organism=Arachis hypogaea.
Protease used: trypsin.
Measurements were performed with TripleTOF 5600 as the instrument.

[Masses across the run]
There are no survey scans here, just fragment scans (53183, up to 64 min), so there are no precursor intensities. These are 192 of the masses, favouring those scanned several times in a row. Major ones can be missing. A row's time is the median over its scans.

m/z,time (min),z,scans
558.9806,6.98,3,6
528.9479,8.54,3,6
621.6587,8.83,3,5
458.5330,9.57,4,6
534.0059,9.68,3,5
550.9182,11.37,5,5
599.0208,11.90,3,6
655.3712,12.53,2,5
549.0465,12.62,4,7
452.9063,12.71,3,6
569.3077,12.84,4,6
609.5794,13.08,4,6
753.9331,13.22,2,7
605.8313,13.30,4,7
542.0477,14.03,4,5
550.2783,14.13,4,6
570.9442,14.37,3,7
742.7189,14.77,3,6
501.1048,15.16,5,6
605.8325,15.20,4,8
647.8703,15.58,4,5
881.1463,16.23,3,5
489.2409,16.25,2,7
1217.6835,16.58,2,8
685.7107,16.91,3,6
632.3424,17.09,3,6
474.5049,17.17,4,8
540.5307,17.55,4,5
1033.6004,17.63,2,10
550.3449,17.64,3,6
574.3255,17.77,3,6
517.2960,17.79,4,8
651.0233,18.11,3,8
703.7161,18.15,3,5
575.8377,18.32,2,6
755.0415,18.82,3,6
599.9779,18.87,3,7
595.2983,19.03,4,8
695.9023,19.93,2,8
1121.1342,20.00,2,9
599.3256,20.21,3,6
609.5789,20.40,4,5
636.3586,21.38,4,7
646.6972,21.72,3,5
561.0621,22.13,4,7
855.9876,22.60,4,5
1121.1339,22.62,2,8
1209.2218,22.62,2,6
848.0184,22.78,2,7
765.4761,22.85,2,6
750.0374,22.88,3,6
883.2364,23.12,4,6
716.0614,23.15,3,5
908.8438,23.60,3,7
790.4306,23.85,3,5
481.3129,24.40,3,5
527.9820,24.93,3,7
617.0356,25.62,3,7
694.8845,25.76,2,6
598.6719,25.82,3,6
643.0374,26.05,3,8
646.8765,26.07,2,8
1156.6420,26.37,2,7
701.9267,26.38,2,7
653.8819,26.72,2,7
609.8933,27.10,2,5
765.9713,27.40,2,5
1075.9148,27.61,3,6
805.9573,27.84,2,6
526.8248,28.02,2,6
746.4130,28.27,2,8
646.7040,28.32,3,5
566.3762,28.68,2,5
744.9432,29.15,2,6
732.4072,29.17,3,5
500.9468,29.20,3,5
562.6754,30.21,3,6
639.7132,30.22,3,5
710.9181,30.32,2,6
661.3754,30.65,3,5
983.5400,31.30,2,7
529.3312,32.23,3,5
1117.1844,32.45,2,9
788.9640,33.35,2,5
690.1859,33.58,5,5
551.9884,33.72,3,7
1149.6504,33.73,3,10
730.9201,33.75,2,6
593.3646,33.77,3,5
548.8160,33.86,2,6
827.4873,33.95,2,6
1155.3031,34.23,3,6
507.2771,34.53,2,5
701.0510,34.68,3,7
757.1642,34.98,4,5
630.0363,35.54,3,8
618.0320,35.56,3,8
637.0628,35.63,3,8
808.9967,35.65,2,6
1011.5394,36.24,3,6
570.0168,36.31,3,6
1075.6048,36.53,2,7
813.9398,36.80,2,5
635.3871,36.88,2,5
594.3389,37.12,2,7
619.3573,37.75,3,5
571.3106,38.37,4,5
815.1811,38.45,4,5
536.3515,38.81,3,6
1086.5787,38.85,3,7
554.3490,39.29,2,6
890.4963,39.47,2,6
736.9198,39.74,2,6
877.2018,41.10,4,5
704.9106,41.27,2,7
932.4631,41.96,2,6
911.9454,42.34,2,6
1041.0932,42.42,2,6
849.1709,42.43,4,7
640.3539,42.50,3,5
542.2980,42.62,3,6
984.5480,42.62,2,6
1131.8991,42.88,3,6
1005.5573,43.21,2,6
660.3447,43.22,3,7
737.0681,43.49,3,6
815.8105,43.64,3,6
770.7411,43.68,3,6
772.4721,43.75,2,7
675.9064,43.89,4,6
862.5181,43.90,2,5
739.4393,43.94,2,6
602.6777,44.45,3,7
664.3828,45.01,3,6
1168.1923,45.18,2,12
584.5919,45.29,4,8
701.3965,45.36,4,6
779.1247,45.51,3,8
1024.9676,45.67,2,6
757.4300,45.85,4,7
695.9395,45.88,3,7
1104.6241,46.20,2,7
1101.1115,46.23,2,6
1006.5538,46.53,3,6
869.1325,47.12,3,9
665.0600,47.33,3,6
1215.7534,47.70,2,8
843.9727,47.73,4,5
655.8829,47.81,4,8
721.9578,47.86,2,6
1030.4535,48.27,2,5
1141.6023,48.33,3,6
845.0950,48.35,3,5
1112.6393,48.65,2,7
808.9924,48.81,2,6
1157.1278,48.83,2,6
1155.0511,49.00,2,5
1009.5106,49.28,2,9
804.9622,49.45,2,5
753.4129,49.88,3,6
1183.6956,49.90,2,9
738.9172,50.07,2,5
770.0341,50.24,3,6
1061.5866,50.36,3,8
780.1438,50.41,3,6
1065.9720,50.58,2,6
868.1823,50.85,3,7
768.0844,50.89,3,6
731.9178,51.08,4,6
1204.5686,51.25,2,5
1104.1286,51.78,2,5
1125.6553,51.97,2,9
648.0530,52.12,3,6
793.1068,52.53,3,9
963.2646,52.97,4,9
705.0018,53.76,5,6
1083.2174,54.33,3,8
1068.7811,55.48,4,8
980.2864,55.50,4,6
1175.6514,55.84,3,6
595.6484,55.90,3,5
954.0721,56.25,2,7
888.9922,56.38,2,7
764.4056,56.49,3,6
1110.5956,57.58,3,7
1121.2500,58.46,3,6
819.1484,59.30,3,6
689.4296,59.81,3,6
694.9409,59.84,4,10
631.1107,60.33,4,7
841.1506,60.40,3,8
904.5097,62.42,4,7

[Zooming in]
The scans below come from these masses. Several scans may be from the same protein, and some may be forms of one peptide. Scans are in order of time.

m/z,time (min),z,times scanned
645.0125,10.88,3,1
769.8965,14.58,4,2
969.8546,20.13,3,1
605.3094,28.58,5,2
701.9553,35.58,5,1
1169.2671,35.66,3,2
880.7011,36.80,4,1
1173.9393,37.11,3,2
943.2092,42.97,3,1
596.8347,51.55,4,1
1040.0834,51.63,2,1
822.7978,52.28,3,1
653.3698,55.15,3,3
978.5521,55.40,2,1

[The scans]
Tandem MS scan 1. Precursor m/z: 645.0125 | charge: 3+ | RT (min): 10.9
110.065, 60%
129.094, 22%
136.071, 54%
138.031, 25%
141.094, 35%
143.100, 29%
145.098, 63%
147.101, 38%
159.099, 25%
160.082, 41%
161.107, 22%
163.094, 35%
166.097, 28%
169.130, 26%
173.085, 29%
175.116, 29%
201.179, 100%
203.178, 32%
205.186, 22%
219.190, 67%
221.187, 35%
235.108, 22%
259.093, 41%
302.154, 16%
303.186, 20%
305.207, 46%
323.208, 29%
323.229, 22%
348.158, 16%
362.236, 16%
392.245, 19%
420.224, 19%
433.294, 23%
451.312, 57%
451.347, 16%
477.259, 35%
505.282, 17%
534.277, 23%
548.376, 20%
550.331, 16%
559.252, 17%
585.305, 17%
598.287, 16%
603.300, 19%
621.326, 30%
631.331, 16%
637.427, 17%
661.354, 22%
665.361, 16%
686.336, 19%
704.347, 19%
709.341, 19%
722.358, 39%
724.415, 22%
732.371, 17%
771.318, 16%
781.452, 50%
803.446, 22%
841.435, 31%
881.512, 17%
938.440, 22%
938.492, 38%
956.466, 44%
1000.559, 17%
Annotation: 451.312 [y1 +K[+304.2054]], 724.415 [y4 +GES], 362.236 [b1 +[+304.2054]-G], 477.259 [b2 +D], 534.277 [b3 +G], 621.326 [b4 +S], 722.358 [b5 +T], 956.466 [b7 +FS], 603.300 [b4-H2O], 704.347 [b5-H2O], 938.440 [b7-H2O]
Top candidate: [+304.2054]-GDGSTFSPVGGESK[+304.2054]
Confidence in the match: 0.99
Protein: PPIase cyclophilin-type domain-containing protein (Ahy_B03g066400, A0A445A451)

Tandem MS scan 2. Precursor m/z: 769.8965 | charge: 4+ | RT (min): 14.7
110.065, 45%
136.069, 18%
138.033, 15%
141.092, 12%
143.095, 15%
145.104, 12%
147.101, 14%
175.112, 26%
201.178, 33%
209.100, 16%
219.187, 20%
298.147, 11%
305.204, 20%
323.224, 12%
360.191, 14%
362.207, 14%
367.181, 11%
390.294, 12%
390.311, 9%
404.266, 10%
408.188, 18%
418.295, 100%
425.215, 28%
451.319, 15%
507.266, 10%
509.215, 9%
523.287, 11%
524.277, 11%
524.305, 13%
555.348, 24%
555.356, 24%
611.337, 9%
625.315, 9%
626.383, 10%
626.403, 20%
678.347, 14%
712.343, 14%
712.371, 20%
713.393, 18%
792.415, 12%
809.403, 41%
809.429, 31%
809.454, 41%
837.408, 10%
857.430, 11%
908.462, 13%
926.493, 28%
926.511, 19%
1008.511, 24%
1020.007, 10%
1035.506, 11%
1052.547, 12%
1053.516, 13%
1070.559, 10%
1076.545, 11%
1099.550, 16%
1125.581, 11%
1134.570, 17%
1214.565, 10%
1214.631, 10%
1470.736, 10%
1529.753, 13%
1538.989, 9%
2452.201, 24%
Annotation: 425.215 [y3 +YSR], 524.277 [y4 +V], 712.371 [y6 +ST], 809.403 [y7 +P], 418.295 [b1 +[+304.2054]-I], 555.356 [b2 +H], 626.383 [b3 +A], 926.493 [b6 +GQD], 1134.570 [b17^2], 2452.201 [b19 +PS], 408.188 [y3-NH3], 507.266 [y4-NH3], 390.294 [a1]
Top candidate: [+304.2054]-IHAGQDIEQNRETLDNEPSTVYSR
Confidence in the match: 0.90
Protein: Protein KAKU4 (Ahy_B08g089639, A0A444XYE4)

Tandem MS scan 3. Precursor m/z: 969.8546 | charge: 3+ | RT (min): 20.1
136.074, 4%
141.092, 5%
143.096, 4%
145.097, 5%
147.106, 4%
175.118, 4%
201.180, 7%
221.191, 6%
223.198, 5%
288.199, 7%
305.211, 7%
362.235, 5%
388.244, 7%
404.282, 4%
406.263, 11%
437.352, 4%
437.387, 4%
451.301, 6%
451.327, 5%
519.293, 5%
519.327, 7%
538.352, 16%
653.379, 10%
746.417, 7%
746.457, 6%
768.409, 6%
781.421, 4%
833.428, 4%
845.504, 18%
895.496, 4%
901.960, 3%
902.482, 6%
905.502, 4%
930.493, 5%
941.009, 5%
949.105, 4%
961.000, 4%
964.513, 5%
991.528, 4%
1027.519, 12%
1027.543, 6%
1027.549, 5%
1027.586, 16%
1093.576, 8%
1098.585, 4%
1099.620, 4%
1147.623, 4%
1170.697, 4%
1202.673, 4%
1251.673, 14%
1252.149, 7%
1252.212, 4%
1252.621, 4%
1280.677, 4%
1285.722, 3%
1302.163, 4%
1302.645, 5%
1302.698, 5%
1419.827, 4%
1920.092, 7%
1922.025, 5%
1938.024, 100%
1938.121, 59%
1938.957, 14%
Annotation: 175.118 [y1 +R], 833.428 [y7], 930.493 [y8 +P], 1027.543 [y9 +P], 1098.585 [y10 +A], 901.960 [y18^2], 406.263 [b1 +[+304.2054]-T], 781.421 [b4 +PYD], 1202.673 [b8], 941.009 [b16^2], 136.074 [immonium Y]
Top candidate: [+304.2054]-TPYDRPAPPPPSASAAPPSANWLSR
Confidence in the match: 0.90
Protein: Protein KAKU4 (Ahy_B08g089639, A0A444XYE4)

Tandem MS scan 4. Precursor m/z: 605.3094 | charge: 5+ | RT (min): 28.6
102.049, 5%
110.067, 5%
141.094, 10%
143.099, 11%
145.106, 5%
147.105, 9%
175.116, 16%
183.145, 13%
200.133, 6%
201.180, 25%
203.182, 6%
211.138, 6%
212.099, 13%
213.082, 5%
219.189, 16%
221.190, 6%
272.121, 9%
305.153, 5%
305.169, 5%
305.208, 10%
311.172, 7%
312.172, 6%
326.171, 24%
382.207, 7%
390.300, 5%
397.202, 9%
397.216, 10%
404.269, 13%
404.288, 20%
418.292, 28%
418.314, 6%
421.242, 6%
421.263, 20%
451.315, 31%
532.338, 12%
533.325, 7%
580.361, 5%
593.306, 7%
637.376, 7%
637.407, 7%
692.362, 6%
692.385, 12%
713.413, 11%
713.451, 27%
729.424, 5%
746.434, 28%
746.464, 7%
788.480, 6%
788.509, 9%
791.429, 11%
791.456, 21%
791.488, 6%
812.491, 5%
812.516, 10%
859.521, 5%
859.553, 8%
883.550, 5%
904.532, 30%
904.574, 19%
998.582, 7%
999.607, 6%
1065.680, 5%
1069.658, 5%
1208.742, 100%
Annotation: 451.315 [y1 +K[+304.2054]], 580.361 [y2 +E], 637.376 [y3 +G], 404.288 [b1 +[+304.2054]-V], 532.338 [b2 +Q], 746.434 [b4 +VD], 859.521 [b5 +I]
Top candidate: [+304.2054]-VQVDIPNVALEGNEEDDDEGEK[+304.2054]
Confidence in the match: 0.90
Protein: Mitochondrial glycoprotein (Ahy_A04g019605, A0A445DGA7)

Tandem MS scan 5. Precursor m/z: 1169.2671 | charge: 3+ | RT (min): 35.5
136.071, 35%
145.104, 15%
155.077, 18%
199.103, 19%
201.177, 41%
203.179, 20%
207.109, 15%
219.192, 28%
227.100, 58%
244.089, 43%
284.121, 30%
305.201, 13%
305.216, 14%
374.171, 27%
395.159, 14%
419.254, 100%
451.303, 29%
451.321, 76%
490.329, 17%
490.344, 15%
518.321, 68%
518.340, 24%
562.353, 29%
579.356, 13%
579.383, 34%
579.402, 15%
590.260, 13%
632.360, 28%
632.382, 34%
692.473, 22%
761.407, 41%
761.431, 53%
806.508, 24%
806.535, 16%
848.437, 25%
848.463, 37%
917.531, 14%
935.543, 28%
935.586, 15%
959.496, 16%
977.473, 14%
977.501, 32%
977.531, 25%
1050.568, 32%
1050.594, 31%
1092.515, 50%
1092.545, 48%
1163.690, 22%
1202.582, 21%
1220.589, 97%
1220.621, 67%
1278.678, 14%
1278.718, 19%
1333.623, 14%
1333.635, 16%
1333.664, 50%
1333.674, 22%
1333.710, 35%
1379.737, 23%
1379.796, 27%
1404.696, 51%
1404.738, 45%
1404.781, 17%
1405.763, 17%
Annotation: 451.321 [y1 +K[+304.2054]], 579.383 [y2 +Q], 692.473 [y3 +L], 806.508 [y4 +N], 935.543 [y5 +E], 1050.568 [y6 +D], 1278.678 [y8 +DL], 1379.737 [y9 +T], 419.254 [b1 +[+304.2054]-N], 518.321 [b2 +V], 632.360 [b3 +N], 761.407 [b4 +E], 848.437 [b5 +S], 977.473 [b6 +E], 1092.515 [b7 +D], 1220.589 [b8 +Q], 1333.664 [b9 +L], 1404.696 [b10 +A], 562.353 [y2-NH3], 917.531 [y5-H2O], 1202.582 [b8-H2O], 490.329 [a2], 374.171 [internal PEF]
Top candidate: [+304.2054]-NVNESEDQLAYEGPEFTDLDENLQK[+304.2054]
Confidence in the match: 0.99
Protein: Mitochondrial glycoprotein (Ahy_A04g019605, A0A445DGA7)

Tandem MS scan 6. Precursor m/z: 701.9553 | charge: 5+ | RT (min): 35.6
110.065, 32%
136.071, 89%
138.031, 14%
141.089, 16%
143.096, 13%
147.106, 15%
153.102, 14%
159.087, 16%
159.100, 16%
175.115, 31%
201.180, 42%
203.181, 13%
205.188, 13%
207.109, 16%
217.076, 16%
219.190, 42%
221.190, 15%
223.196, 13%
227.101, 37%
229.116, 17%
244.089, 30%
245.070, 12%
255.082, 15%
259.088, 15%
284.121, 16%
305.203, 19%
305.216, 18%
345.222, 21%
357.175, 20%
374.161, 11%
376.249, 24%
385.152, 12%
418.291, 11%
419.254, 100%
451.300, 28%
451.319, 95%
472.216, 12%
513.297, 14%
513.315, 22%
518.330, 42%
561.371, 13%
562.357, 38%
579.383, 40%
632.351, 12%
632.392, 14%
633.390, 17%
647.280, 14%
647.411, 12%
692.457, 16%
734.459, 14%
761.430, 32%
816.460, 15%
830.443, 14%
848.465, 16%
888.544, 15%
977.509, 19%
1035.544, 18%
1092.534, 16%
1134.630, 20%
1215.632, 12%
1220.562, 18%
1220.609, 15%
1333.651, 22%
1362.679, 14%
The same neutral mass as scan 5, at another charge and at about the same time. The peaks in common include scan 5's b1, b2, b8, b9, y1, y2 and y3.
Annotation: 451.319 [y1 +K[+304.2054]], 579.383 [y2 +Q], 692.457 [y3 +L], 419.254 [b1 +[+304.2054]-N], 518.330 [b2 +V], 1220.562 [b8], 1333.651 [b9 +L], 562.357 [y2-NH3], 1362.679 [y9-NH3], 830.443 [b5-H2O], 284.121 [internal EGP], 357.175 [internal DQL]
Top candidate: [+304.2054]-NVNESEDQLAYEGPEFTDLDENLQK[+304.2054]
Confidence in the match: 0.90
Protein: Mitochondrial glycoprotein (Ahy_A04g019605, A0A445DGA7)

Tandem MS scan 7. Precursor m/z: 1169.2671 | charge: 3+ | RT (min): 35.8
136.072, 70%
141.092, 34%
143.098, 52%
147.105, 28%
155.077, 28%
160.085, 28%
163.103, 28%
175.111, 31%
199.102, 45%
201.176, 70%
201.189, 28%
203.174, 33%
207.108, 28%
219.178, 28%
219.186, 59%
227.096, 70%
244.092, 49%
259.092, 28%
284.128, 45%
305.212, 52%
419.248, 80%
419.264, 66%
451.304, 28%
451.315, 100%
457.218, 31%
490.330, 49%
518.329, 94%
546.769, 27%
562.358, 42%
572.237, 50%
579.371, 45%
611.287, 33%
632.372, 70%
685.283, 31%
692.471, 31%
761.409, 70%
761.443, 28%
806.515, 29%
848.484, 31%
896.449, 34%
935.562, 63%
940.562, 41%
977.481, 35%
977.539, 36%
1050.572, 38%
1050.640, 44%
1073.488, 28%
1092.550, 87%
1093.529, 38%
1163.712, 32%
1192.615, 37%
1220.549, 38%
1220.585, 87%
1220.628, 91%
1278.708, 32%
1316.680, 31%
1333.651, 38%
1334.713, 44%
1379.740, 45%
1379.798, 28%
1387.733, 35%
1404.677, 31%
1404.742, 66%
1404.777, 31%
Same precursor as scan 5 and at about the same time. Shared peaks include scan 5's b10, y1, y2, y3, y4, y5, y6 and y9.
Annotation: 451.315 [y1 +K[+304.2054]], 579.371 [y2 +Q], 692.471 [y3 +L], 806.515 [y4 +N], 935.562 [y5 +E], 1050.572 [y6 +D], 1278.708 [y8 +DL], 1379.740 [y9 +T], 419.248 [b1 +[+304.2054]-N], 518.329 [b2 +V], 632.372 [b3 +N], 761.409 [b4 +E], 977.481 [b6 +SE], 1220.585 [b8 +DQ], 1333.651 [b9 +L], 1404.677 [b10 +A], 562.358 [y2-NH3], 896.449 [y13-H2O^2], 490.330 [a2], 305.212 [whole tag]
Top candidate: [+304.2054]-NVNESEDQLAYEGPEFTDLDENLQK[+304.2054]
Confidence in the match: 0.99
Protein: Mitochondrial glycoprotein (Ahy_A04g019605, A0A445DGA7)

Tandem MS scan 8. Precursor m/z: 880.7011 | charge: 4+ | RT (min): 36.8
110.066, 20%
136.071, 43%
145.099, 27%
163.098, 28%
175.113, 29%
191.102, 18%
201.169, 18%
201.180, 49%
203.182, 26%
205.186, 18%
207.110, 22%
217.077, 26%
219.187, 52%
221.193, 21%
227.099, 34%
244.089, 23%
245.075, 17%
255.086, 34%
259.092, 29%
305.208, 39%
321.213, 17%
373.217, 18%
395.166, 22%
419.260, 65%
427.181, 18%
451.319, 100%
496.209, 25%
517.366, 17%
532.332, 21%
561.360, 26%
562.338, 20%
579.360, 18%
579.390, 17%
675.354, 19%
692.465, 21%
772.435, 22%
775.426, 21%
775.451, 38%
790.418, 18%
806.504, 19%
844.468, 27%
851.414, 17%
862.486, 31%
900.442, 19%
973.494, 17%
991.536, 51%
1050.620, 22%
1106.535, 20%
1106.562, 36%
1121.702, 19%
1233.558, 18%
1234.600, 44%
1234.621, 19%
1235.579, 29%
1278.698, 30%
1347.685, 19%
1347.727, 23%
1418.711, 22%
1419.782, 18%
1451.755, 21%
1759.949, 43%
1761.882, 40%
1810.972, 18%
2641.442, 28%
Annotation: 451.319 [y1 +K[+304.2054]], 579.390 [y2 +Q], 692.465 [y3 +L], 806.504 [y4 +N], 1278.698 [y8], 419.260 [b1 +[+304.2054]-N], 532.332 [b2 +L], 775.426 [b4 +NE], 1106.535 [b7 +SED], 1234.600 [b8 +Q], 1347.685 [b9 +L], 1418.711 [b10 +A], 844.468 [b5-H2O], 973.494 [b6-H2O]
Top candidate: [+304.2054]-NLNESEDQLAYEGPEFTDLDENLQK[+304.2054]
Confidence in the match: 0.90
Protein: a variant or close relative of Mitochondrial glycoprotein (Ahy_A04g019605, A0A445DGA7)

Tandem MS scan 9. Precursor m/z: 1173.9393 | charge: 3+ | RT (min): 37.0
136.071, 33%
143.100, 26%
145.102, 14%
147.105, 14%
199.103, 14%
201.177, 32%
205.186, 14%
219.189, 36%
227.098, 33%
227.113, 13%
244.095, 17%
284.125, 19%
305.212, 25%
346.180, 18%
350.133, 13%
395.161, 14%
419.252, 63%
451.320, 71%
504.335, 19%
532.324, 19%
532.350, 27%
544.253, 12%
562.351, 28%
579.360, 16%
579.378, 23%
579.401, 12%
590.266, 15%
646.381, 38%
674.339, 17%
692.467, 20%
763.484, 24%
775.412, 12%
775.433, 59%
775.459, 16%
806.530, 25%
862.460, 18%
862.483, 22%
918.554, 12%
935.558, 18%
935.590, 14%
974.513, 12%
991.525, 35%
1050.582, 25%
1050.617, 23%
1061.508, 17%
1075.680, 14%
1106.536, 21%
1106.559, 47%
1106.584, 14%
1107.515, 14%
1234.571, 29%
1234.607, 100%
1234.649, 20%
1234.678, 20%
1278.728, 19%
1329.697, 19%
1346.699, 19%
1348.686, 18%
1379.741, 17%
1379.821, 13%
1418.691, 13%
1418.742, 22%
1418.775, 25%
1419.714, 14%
Same neutral mass as scan 8, at another charge and at about the same time. Shared peaks include scan 8's b1, b4, b7, b10, y1, y2 and y3.
Annotation: 451.320 [y1 +K[+304.2054]], 579.378 [y2 +Q], 692.467 [y3 +L], 935.558 [y5 +EN], 1050.582 [y6 +D], 1379.741 [y9 +TDL], 419.252 [b1 +[+304.2054]-N], 532.350 [b2 +L], 646.381 [b3 +N], 775.433 [b4 +E], 862.460 [b5 +S], 1106.536 [b7 +ED], 1234.571 [b8 +Q], 1418.691 [b10 +LA], 562.351 [y2-NH3], 504.335 [a2], 284.125 [internal EGP], 305.212 [whole tag]
Top candidate: [+304.2054]-NLNESEDQLAYEGPEFTDLDENLQK[+304.2054]
Confidence in the match: 0.99
Protein: a variant or close relative of Mitochondrial glycoprotein (Ahy_A04g019605, A0A445DGA7)

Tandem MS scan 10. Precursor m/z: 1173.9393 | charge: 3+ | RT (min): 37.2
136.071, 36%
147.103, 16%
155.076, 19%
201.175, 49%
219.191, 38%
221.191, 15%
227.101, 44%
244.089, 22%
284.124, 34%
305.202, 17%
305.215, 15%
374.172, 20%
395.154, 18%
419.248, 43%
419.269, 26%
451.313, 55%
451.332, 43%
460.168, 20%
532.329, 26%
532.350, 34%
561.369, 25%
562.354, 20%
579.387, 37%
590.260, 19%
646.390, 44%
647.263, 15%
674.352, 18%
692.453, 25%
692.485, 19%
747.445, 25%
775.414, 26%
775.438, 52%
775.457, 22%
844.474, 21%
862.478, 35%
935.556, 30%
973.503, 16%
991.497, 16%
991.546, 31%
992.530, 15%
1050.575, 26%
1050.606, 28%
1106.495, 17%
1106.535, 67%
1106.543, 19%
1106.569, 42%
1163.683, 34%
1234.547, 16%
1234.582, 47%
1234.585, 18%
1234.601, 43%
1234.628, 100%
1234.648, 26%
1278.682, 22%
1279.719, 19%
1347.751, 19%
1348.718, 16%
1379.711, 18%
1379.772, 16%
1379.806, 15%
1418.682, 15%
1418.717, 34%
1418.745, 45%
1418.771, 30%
The same precursor as scan 9 and at about the same time. Shared peaks include scan 9's b8, b10, y1, y2, y3, y5, y6 and y9.
Annotation: 451.313 [y1 +K[+304.2054]], 579.387 [y2 +Q], 692.453 [y3 +L], 935.556 [y5 +EN], 1050.575 [y6 +D], 1278.682 [y8 +DL], 1379.711 [y9 +T], 419.248 [b1 +[+304.2054]-N], 532.329 [b2 +L], 646.390 [b3 +N], 775.414 [b4 +E], 991.497 [b6 +SE], 1106.535 [b7 +D], 1234.585 [b8 +Q], 1418.717 [b10 +LA], 561.369 [y2-H2O], 562.354 [y2-NH3], 973.503 [b6-H2O], 284.124 [internal EGP], 374.172 [internal PEF], 460.168 [internal NESE]
Top candidate: [+304.2054]-NLNESEDQLAYEGPEFTDLDENLQK[+304.2054]
Confidence in the match: 0.99
Protein: a variant or close relative of Mitochondrial glycoprotein (Ahy_A04g019605, A0A445DGA7)

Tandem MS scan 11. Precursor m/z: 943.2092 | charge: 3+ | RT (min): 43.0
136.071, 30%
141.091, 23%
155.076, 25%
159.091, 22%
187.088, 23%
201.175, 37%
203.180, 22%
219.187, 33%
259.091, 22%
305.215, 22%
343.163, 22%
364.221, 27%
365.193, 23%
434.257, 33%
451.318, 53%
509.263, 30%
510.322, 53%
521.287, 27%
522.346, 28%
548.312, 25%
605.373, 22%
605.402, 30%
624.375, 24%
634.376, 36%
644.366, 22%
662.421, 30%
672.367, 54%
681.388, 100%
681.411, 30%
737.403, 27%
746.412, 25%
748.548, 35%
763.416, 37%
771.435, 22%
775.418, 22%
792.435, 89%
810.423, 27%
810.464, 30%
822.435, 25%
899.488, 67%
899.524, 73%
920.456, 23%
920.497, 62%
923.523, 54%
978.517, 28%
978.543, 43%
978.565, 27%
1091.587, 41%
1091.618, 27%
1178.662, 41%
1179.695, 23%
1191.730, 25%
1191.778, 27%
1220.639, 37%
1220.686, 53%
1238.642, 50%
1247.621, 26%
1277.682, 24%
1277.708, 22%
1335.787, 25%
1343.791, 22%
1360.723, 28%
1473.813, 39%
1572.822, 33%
Annotation: 451.318 [y1 +K[+304.2054]], 605.402 [y3 +PG], 662.421 [y4 +G], 1191.730 [y9], 434.257 [b1 +[+304.2054]-E], 920.456 [b7], 1247.621 [b10 +PMV], 1360.723 [b11 +L], 1473.813 [b12 +L], 305.215 [whole tag]
Top candidate: [+304.2054]-EAASEGAPMVLLYPGVIYGPGK[+304.2054]
Confidence in the match: 0.90
Protein: NAD-dependent epimerase/dehydratase domain-containing protein (Ahy_A07g034246, A0A445CBQ1)

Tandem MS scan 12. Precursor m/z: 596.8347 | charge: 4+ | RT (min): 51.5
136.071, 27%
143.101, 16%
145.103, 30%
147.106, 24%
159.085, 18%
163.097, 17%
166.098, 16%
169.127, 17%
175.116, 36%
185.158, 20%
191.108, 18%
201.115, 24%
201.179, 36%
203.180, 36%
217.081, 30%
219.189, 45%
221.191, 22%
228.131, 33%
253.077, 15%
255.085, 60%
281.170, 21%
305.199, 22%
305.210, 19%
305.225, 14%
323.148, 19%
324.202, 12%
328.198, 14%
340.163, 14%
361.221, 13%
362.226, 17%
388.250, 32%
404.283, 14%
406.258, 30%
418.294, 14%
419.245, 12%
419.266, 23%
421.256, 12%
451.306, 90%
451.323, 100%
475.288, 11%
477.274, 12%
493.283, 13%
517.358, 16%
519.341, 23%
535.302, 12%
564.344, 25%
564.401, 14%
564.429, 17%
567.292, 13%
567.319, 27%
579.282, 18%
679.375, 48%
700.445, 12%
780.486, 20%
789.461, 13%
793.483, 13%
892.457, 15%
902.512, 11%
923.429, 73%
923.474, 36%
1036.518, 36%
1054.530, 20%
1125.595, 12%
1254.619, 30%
Annotation: 451.323 [y1 +K[+304.2054]], 564.401 [y2 +I], 780.486 [y4 +SE], 406.258 [b1 +[+304.2054]-T], 493.283 [b2 +S], 923.429 [b6], 1036.518 [b7 +L], 475.288 [b2-H2O]
Top candidate: [+304.2054]-TSADEN[+0.9840]LVQVLESEIK[+304.2054]
Confidence in the match: 0.75
Protein: Mitochondrial glycoprotein (Ahy_A04g019605, A0A445DGA7), if the peptide is right

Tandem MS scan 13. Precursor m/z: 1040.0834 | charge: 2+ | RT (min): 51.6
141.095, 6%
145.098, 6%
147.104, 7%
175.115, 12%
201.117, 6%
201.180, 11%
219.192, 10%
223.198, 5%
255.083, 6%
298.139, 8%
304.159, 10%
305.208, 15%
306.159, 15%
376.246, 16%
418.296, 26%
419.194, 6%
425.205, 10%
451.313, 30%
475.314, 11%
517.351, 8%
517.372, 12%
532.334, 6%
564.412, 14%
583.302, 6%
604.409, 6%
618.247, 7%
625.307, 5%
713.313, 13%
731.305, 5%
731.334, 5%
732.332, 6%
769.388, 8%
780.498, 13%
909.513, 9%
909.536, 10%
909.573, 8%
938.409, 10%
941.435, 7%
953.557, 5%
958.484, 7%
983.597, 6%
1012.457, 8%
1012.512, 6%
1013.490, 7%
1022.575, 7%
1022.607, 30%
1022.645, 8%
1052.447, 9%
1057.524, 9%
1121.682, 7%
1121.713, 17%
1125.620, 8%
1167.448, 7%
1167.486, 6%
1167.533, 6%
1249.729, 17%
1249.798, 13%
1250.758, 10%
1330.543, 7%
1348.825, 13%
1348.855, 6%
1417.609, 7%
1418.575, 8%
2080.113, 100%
Annotation: 451.313 [y1 +K[+304.2054]], 564.412 [y2 +I], 780.498 [y4 +SE], 909.513 [y5 +E], 1022.607 [y6 +L], 1121.682 [y7 +V], 1249.729 [y8 +Q], 1348.825 [y9 +V], 618.247 [b6], 731.334 [b7 +L], 1057.524 [b10 +VQV], 713.313 [b7-H2O], 941.435 [b9-NH3]
Top candidate: TSADENLVQVLESEIK[+304.2054]
Confidence in the match: 0.99
Protein: Mitochondrial glycoprotein (Ahy_A04g019605, A0A445DGA7)

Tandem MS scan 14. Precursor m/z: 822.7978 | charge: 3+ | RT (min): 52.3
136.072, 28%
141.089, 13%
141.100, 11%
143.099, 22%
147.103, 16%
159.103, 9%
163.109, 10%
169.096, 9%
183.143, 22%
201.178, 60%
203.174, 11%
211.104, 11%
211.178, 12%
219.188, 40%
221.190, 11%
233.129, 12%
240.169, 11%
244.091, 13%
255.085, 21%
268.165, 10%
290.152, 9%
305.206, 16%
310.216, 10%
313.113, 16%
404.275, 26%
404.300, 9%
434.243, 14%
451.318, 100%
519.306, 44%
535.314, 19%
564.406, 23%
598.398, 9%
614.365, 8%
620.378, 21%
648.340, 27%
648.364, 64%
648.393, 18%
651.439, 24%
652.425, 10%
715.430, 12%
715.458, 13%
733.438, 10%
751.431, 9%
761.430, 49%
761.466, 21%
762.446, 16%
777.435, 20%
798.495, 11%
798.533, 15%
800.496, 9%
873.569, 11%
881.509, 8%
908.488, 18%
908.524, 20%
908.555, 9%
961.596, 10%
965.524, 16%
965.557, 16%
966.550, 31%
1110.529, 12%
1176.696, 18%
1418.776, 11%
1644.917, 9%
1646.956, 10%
Annotation: 451.318 [y1 +K[+304.2054]], 564.406 [y2 +I], 651.439 [y3 +S], 798.495 [y4 +F], 404.275 [b1 +[+304.2054]-V], 519.306 [b2 +D], 648.340 [b3 +E], 761.430 [b4 +I], 908.488 [b5 +F], 965.524 [b6 +G], 733.438 [a4], 268.165 [internal GPI]
Top candidate: [+304.2054]-VDEIFGPINESYFSIK[+304.2054]
Confidence in the match: 0.99
Protein: H/ACA ribonucleoprotein complex subunit (Ahy_A06g029261, A0A445CT06)

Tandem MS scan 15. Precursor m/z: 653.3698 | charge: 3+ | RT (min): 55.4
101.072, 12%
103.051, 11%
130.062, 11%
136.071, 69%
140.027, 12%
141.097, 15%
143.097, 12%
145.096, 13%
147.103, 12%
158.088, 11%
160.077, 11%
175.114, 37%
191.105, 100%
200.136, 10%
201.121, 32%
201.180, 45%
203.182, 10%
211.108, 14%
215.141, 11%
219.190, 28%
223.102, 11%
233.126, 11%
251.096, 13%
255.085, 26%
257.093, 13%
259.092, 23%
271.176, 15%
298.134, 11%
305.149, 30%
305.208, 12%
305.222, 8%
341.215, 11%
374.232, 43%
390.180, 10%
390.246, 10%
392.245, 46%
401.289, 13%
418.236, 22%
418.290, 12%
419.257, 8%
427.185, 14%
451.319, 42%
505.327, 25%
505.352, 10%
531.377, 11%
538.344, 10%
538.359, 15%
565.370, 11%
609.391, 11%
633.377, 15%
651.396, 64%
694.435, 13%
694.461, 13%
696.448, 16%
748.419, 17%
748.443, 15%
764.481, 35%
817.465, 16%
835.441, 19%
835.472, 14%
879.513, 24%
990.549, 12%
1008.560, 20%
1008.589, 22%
Annotation: 401.289 [y3 +LLR], 764.481 [y6 +ISY], 392.245 [b1 +[+304.2054]-S], 505.327 [b2 +I], 633.377 [b3 +Q], 748.419 [b4 +D], 835.441 [b5 +S], 271.176 [y2-NH3], 101.072 [immonium Q]
Top candidate: [+304.2054]-SIQDSLEDISYLLR selected as M+2
Confidence in the match: 0.70
Protein: PPIase cyclophilin-type domain-containing protein (Ahy_B03g066400, A0A445A451), if the peptide is right

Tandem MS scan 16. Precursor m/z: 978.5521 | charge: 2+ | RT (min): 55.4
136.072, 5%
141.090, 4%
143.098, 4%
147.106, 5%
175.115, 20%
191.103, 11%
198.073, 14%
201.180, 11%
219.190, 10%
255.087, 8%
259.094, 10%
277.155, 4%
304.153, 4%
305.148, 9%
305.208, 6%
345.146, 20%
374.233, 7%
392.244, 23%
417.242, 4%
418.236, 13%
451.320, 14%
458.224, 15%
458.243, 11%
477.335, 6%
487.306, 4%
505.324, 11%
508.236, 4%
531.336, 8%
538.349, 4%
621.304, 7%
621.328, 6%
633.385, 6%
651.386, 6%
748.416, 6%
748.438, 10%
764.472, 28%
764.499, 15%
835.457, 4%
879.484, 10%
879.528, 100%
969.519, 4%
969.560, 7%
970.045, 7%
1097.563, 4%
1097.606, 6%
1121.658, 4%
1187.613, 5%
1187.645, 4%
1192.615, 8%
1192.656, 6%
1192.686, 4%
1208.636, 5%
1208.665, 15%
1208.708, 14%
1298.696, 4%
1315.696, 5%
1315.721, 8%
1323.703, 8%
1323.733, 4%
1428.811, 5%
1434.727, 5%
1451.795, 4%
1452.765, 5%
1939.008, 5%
Annotation: 651.386 [y5], 764.472 [y6 +I], 879.484 [y7 +D], 1208.665 [y10 +SLE], 1323.703 [y11 +D], 392.244 [b1 +[+304.2054]-S], 505.324 [b2 +I], 633.385 [b3 +Q], 748.416 [b4 +D], 835.457 [b5 +S], 1192.615 [b8 +LED], 1434.727 [y12-NH3], 477.335 [a2], 969.519 [parent-H2O^2]
Top candidate: [+304.2054]-SIQDSLEDISYLLR
Confidence in the match: 0.99
Protein: PPIase cyclophilin-type domain-containing protein (Ahy_B03g066400, A0A445A451)

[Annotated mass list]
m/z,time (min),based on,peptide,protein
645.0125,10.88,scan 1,[+304.2054]-GDGSTFSPVGGESK[+304.2054],PPIase cyclophilin-type domain-containing protein (A0A445A451)
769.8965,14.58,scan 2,[+304.2054]-IHAGQDIEQNRETLDNEPSTVYSR,Protein KAKU4 (A0A444XYE4)
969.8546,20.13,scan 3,[+304.2054]-TPYDRPAPPPPSASAAPPSANWLSR,Protein KAKU4 (A0A444XYE4)
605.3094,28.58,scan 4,[+304.2054]-VQVDIPNVALEGNEEDDDEGEK[+304.2054],Mitochondrial glycoprotein (A0A445DGA7)
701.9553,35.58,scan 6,[+304.2054]-NVNESEDQLAYEGPEFTDLDENLQK[+304.2054],Mitochondrial glycoprotein (A0A445DGA7)
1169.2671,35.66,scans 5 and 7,[+304.2054]-NVNESEDQLAYEGPEFTDLDENLQK[+304.2054],Mitochondrial glycoprotein (A0A445DGA7)
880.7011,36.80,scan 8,[+304.2054]-NLNESEDQLAYEGPEFTDLDENLQK[+304.2054],a variant or close relative of Mitochondrial glycoprotein (A0A445DGA7)
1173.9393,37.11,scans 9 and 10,[+304.2054]-NLNESEDQLAYEGPEFTDLDENLQK[+304.2054],a variant or close relative of Mitochondrial glycoprotein (A0A445DGA7)
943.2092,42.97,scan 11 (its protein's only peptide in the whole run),[+304.2054]-EAASEGAPMVLLYPGVIYGPGK[+304.2054],NAD-dependent epimerase/dehydratase domain-containing protein (A0A445CBQ1) (rests on one peptide)
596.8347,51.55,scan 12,[+304.2054]-TSADEN[+0.9840]LVQVLESEIK[+304.2054] (uncertain),"Mitochondrial glycoprotein (A0A445DGA7), if the peptide is right"
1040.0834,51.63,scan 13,TSADENLVQVLESEIK[+304.2054],Mitochondrial glycoprotein (A0A445DGA7)
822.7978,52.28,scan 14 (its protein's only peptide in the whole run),[+304.2054]-VDEIFGPINESYFSIK[+304.2054],H/ACA ribonucleoprotein complex subunit (A0A445CT06) (rests on one peptide)
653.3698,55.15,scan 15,[+304.2054]-SIQDSLEDISYLLR selected as M+2 (uncertain),"PPIase cyclophilin-type domain-containing protein (A0A445A451), if the peptide is right"
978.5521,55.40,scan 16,[+304.2054]-SIQDSLEDISYLLR,PPIase cyclophilin-type domain-containing protein (A0A445A451)

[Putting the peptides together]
- Scans 1 and 16: 2 peptides of PPIase cyclophilin-type domain-containing protein (Ahy_B03g066400, A0A445A451). These scans cover residues 154-167 and 285-298 of its 469 residues. Scan 15 may belong here too.
- Scans 2 and 3: 2 peptides of Protein KAKU4 (Ahy_B08g089639, A0A444XYE4). These scans cover residues 25-49 and 484-507 of its 586 residues.
- Scans 4, 5, 6, 7, 8, 9, 10 and 13: 4 peptides of Mitochondrial glycoprotein (Ahy_A04g019605, A0A445DGA7) or of its close relatives. Scan 12 may belong here too.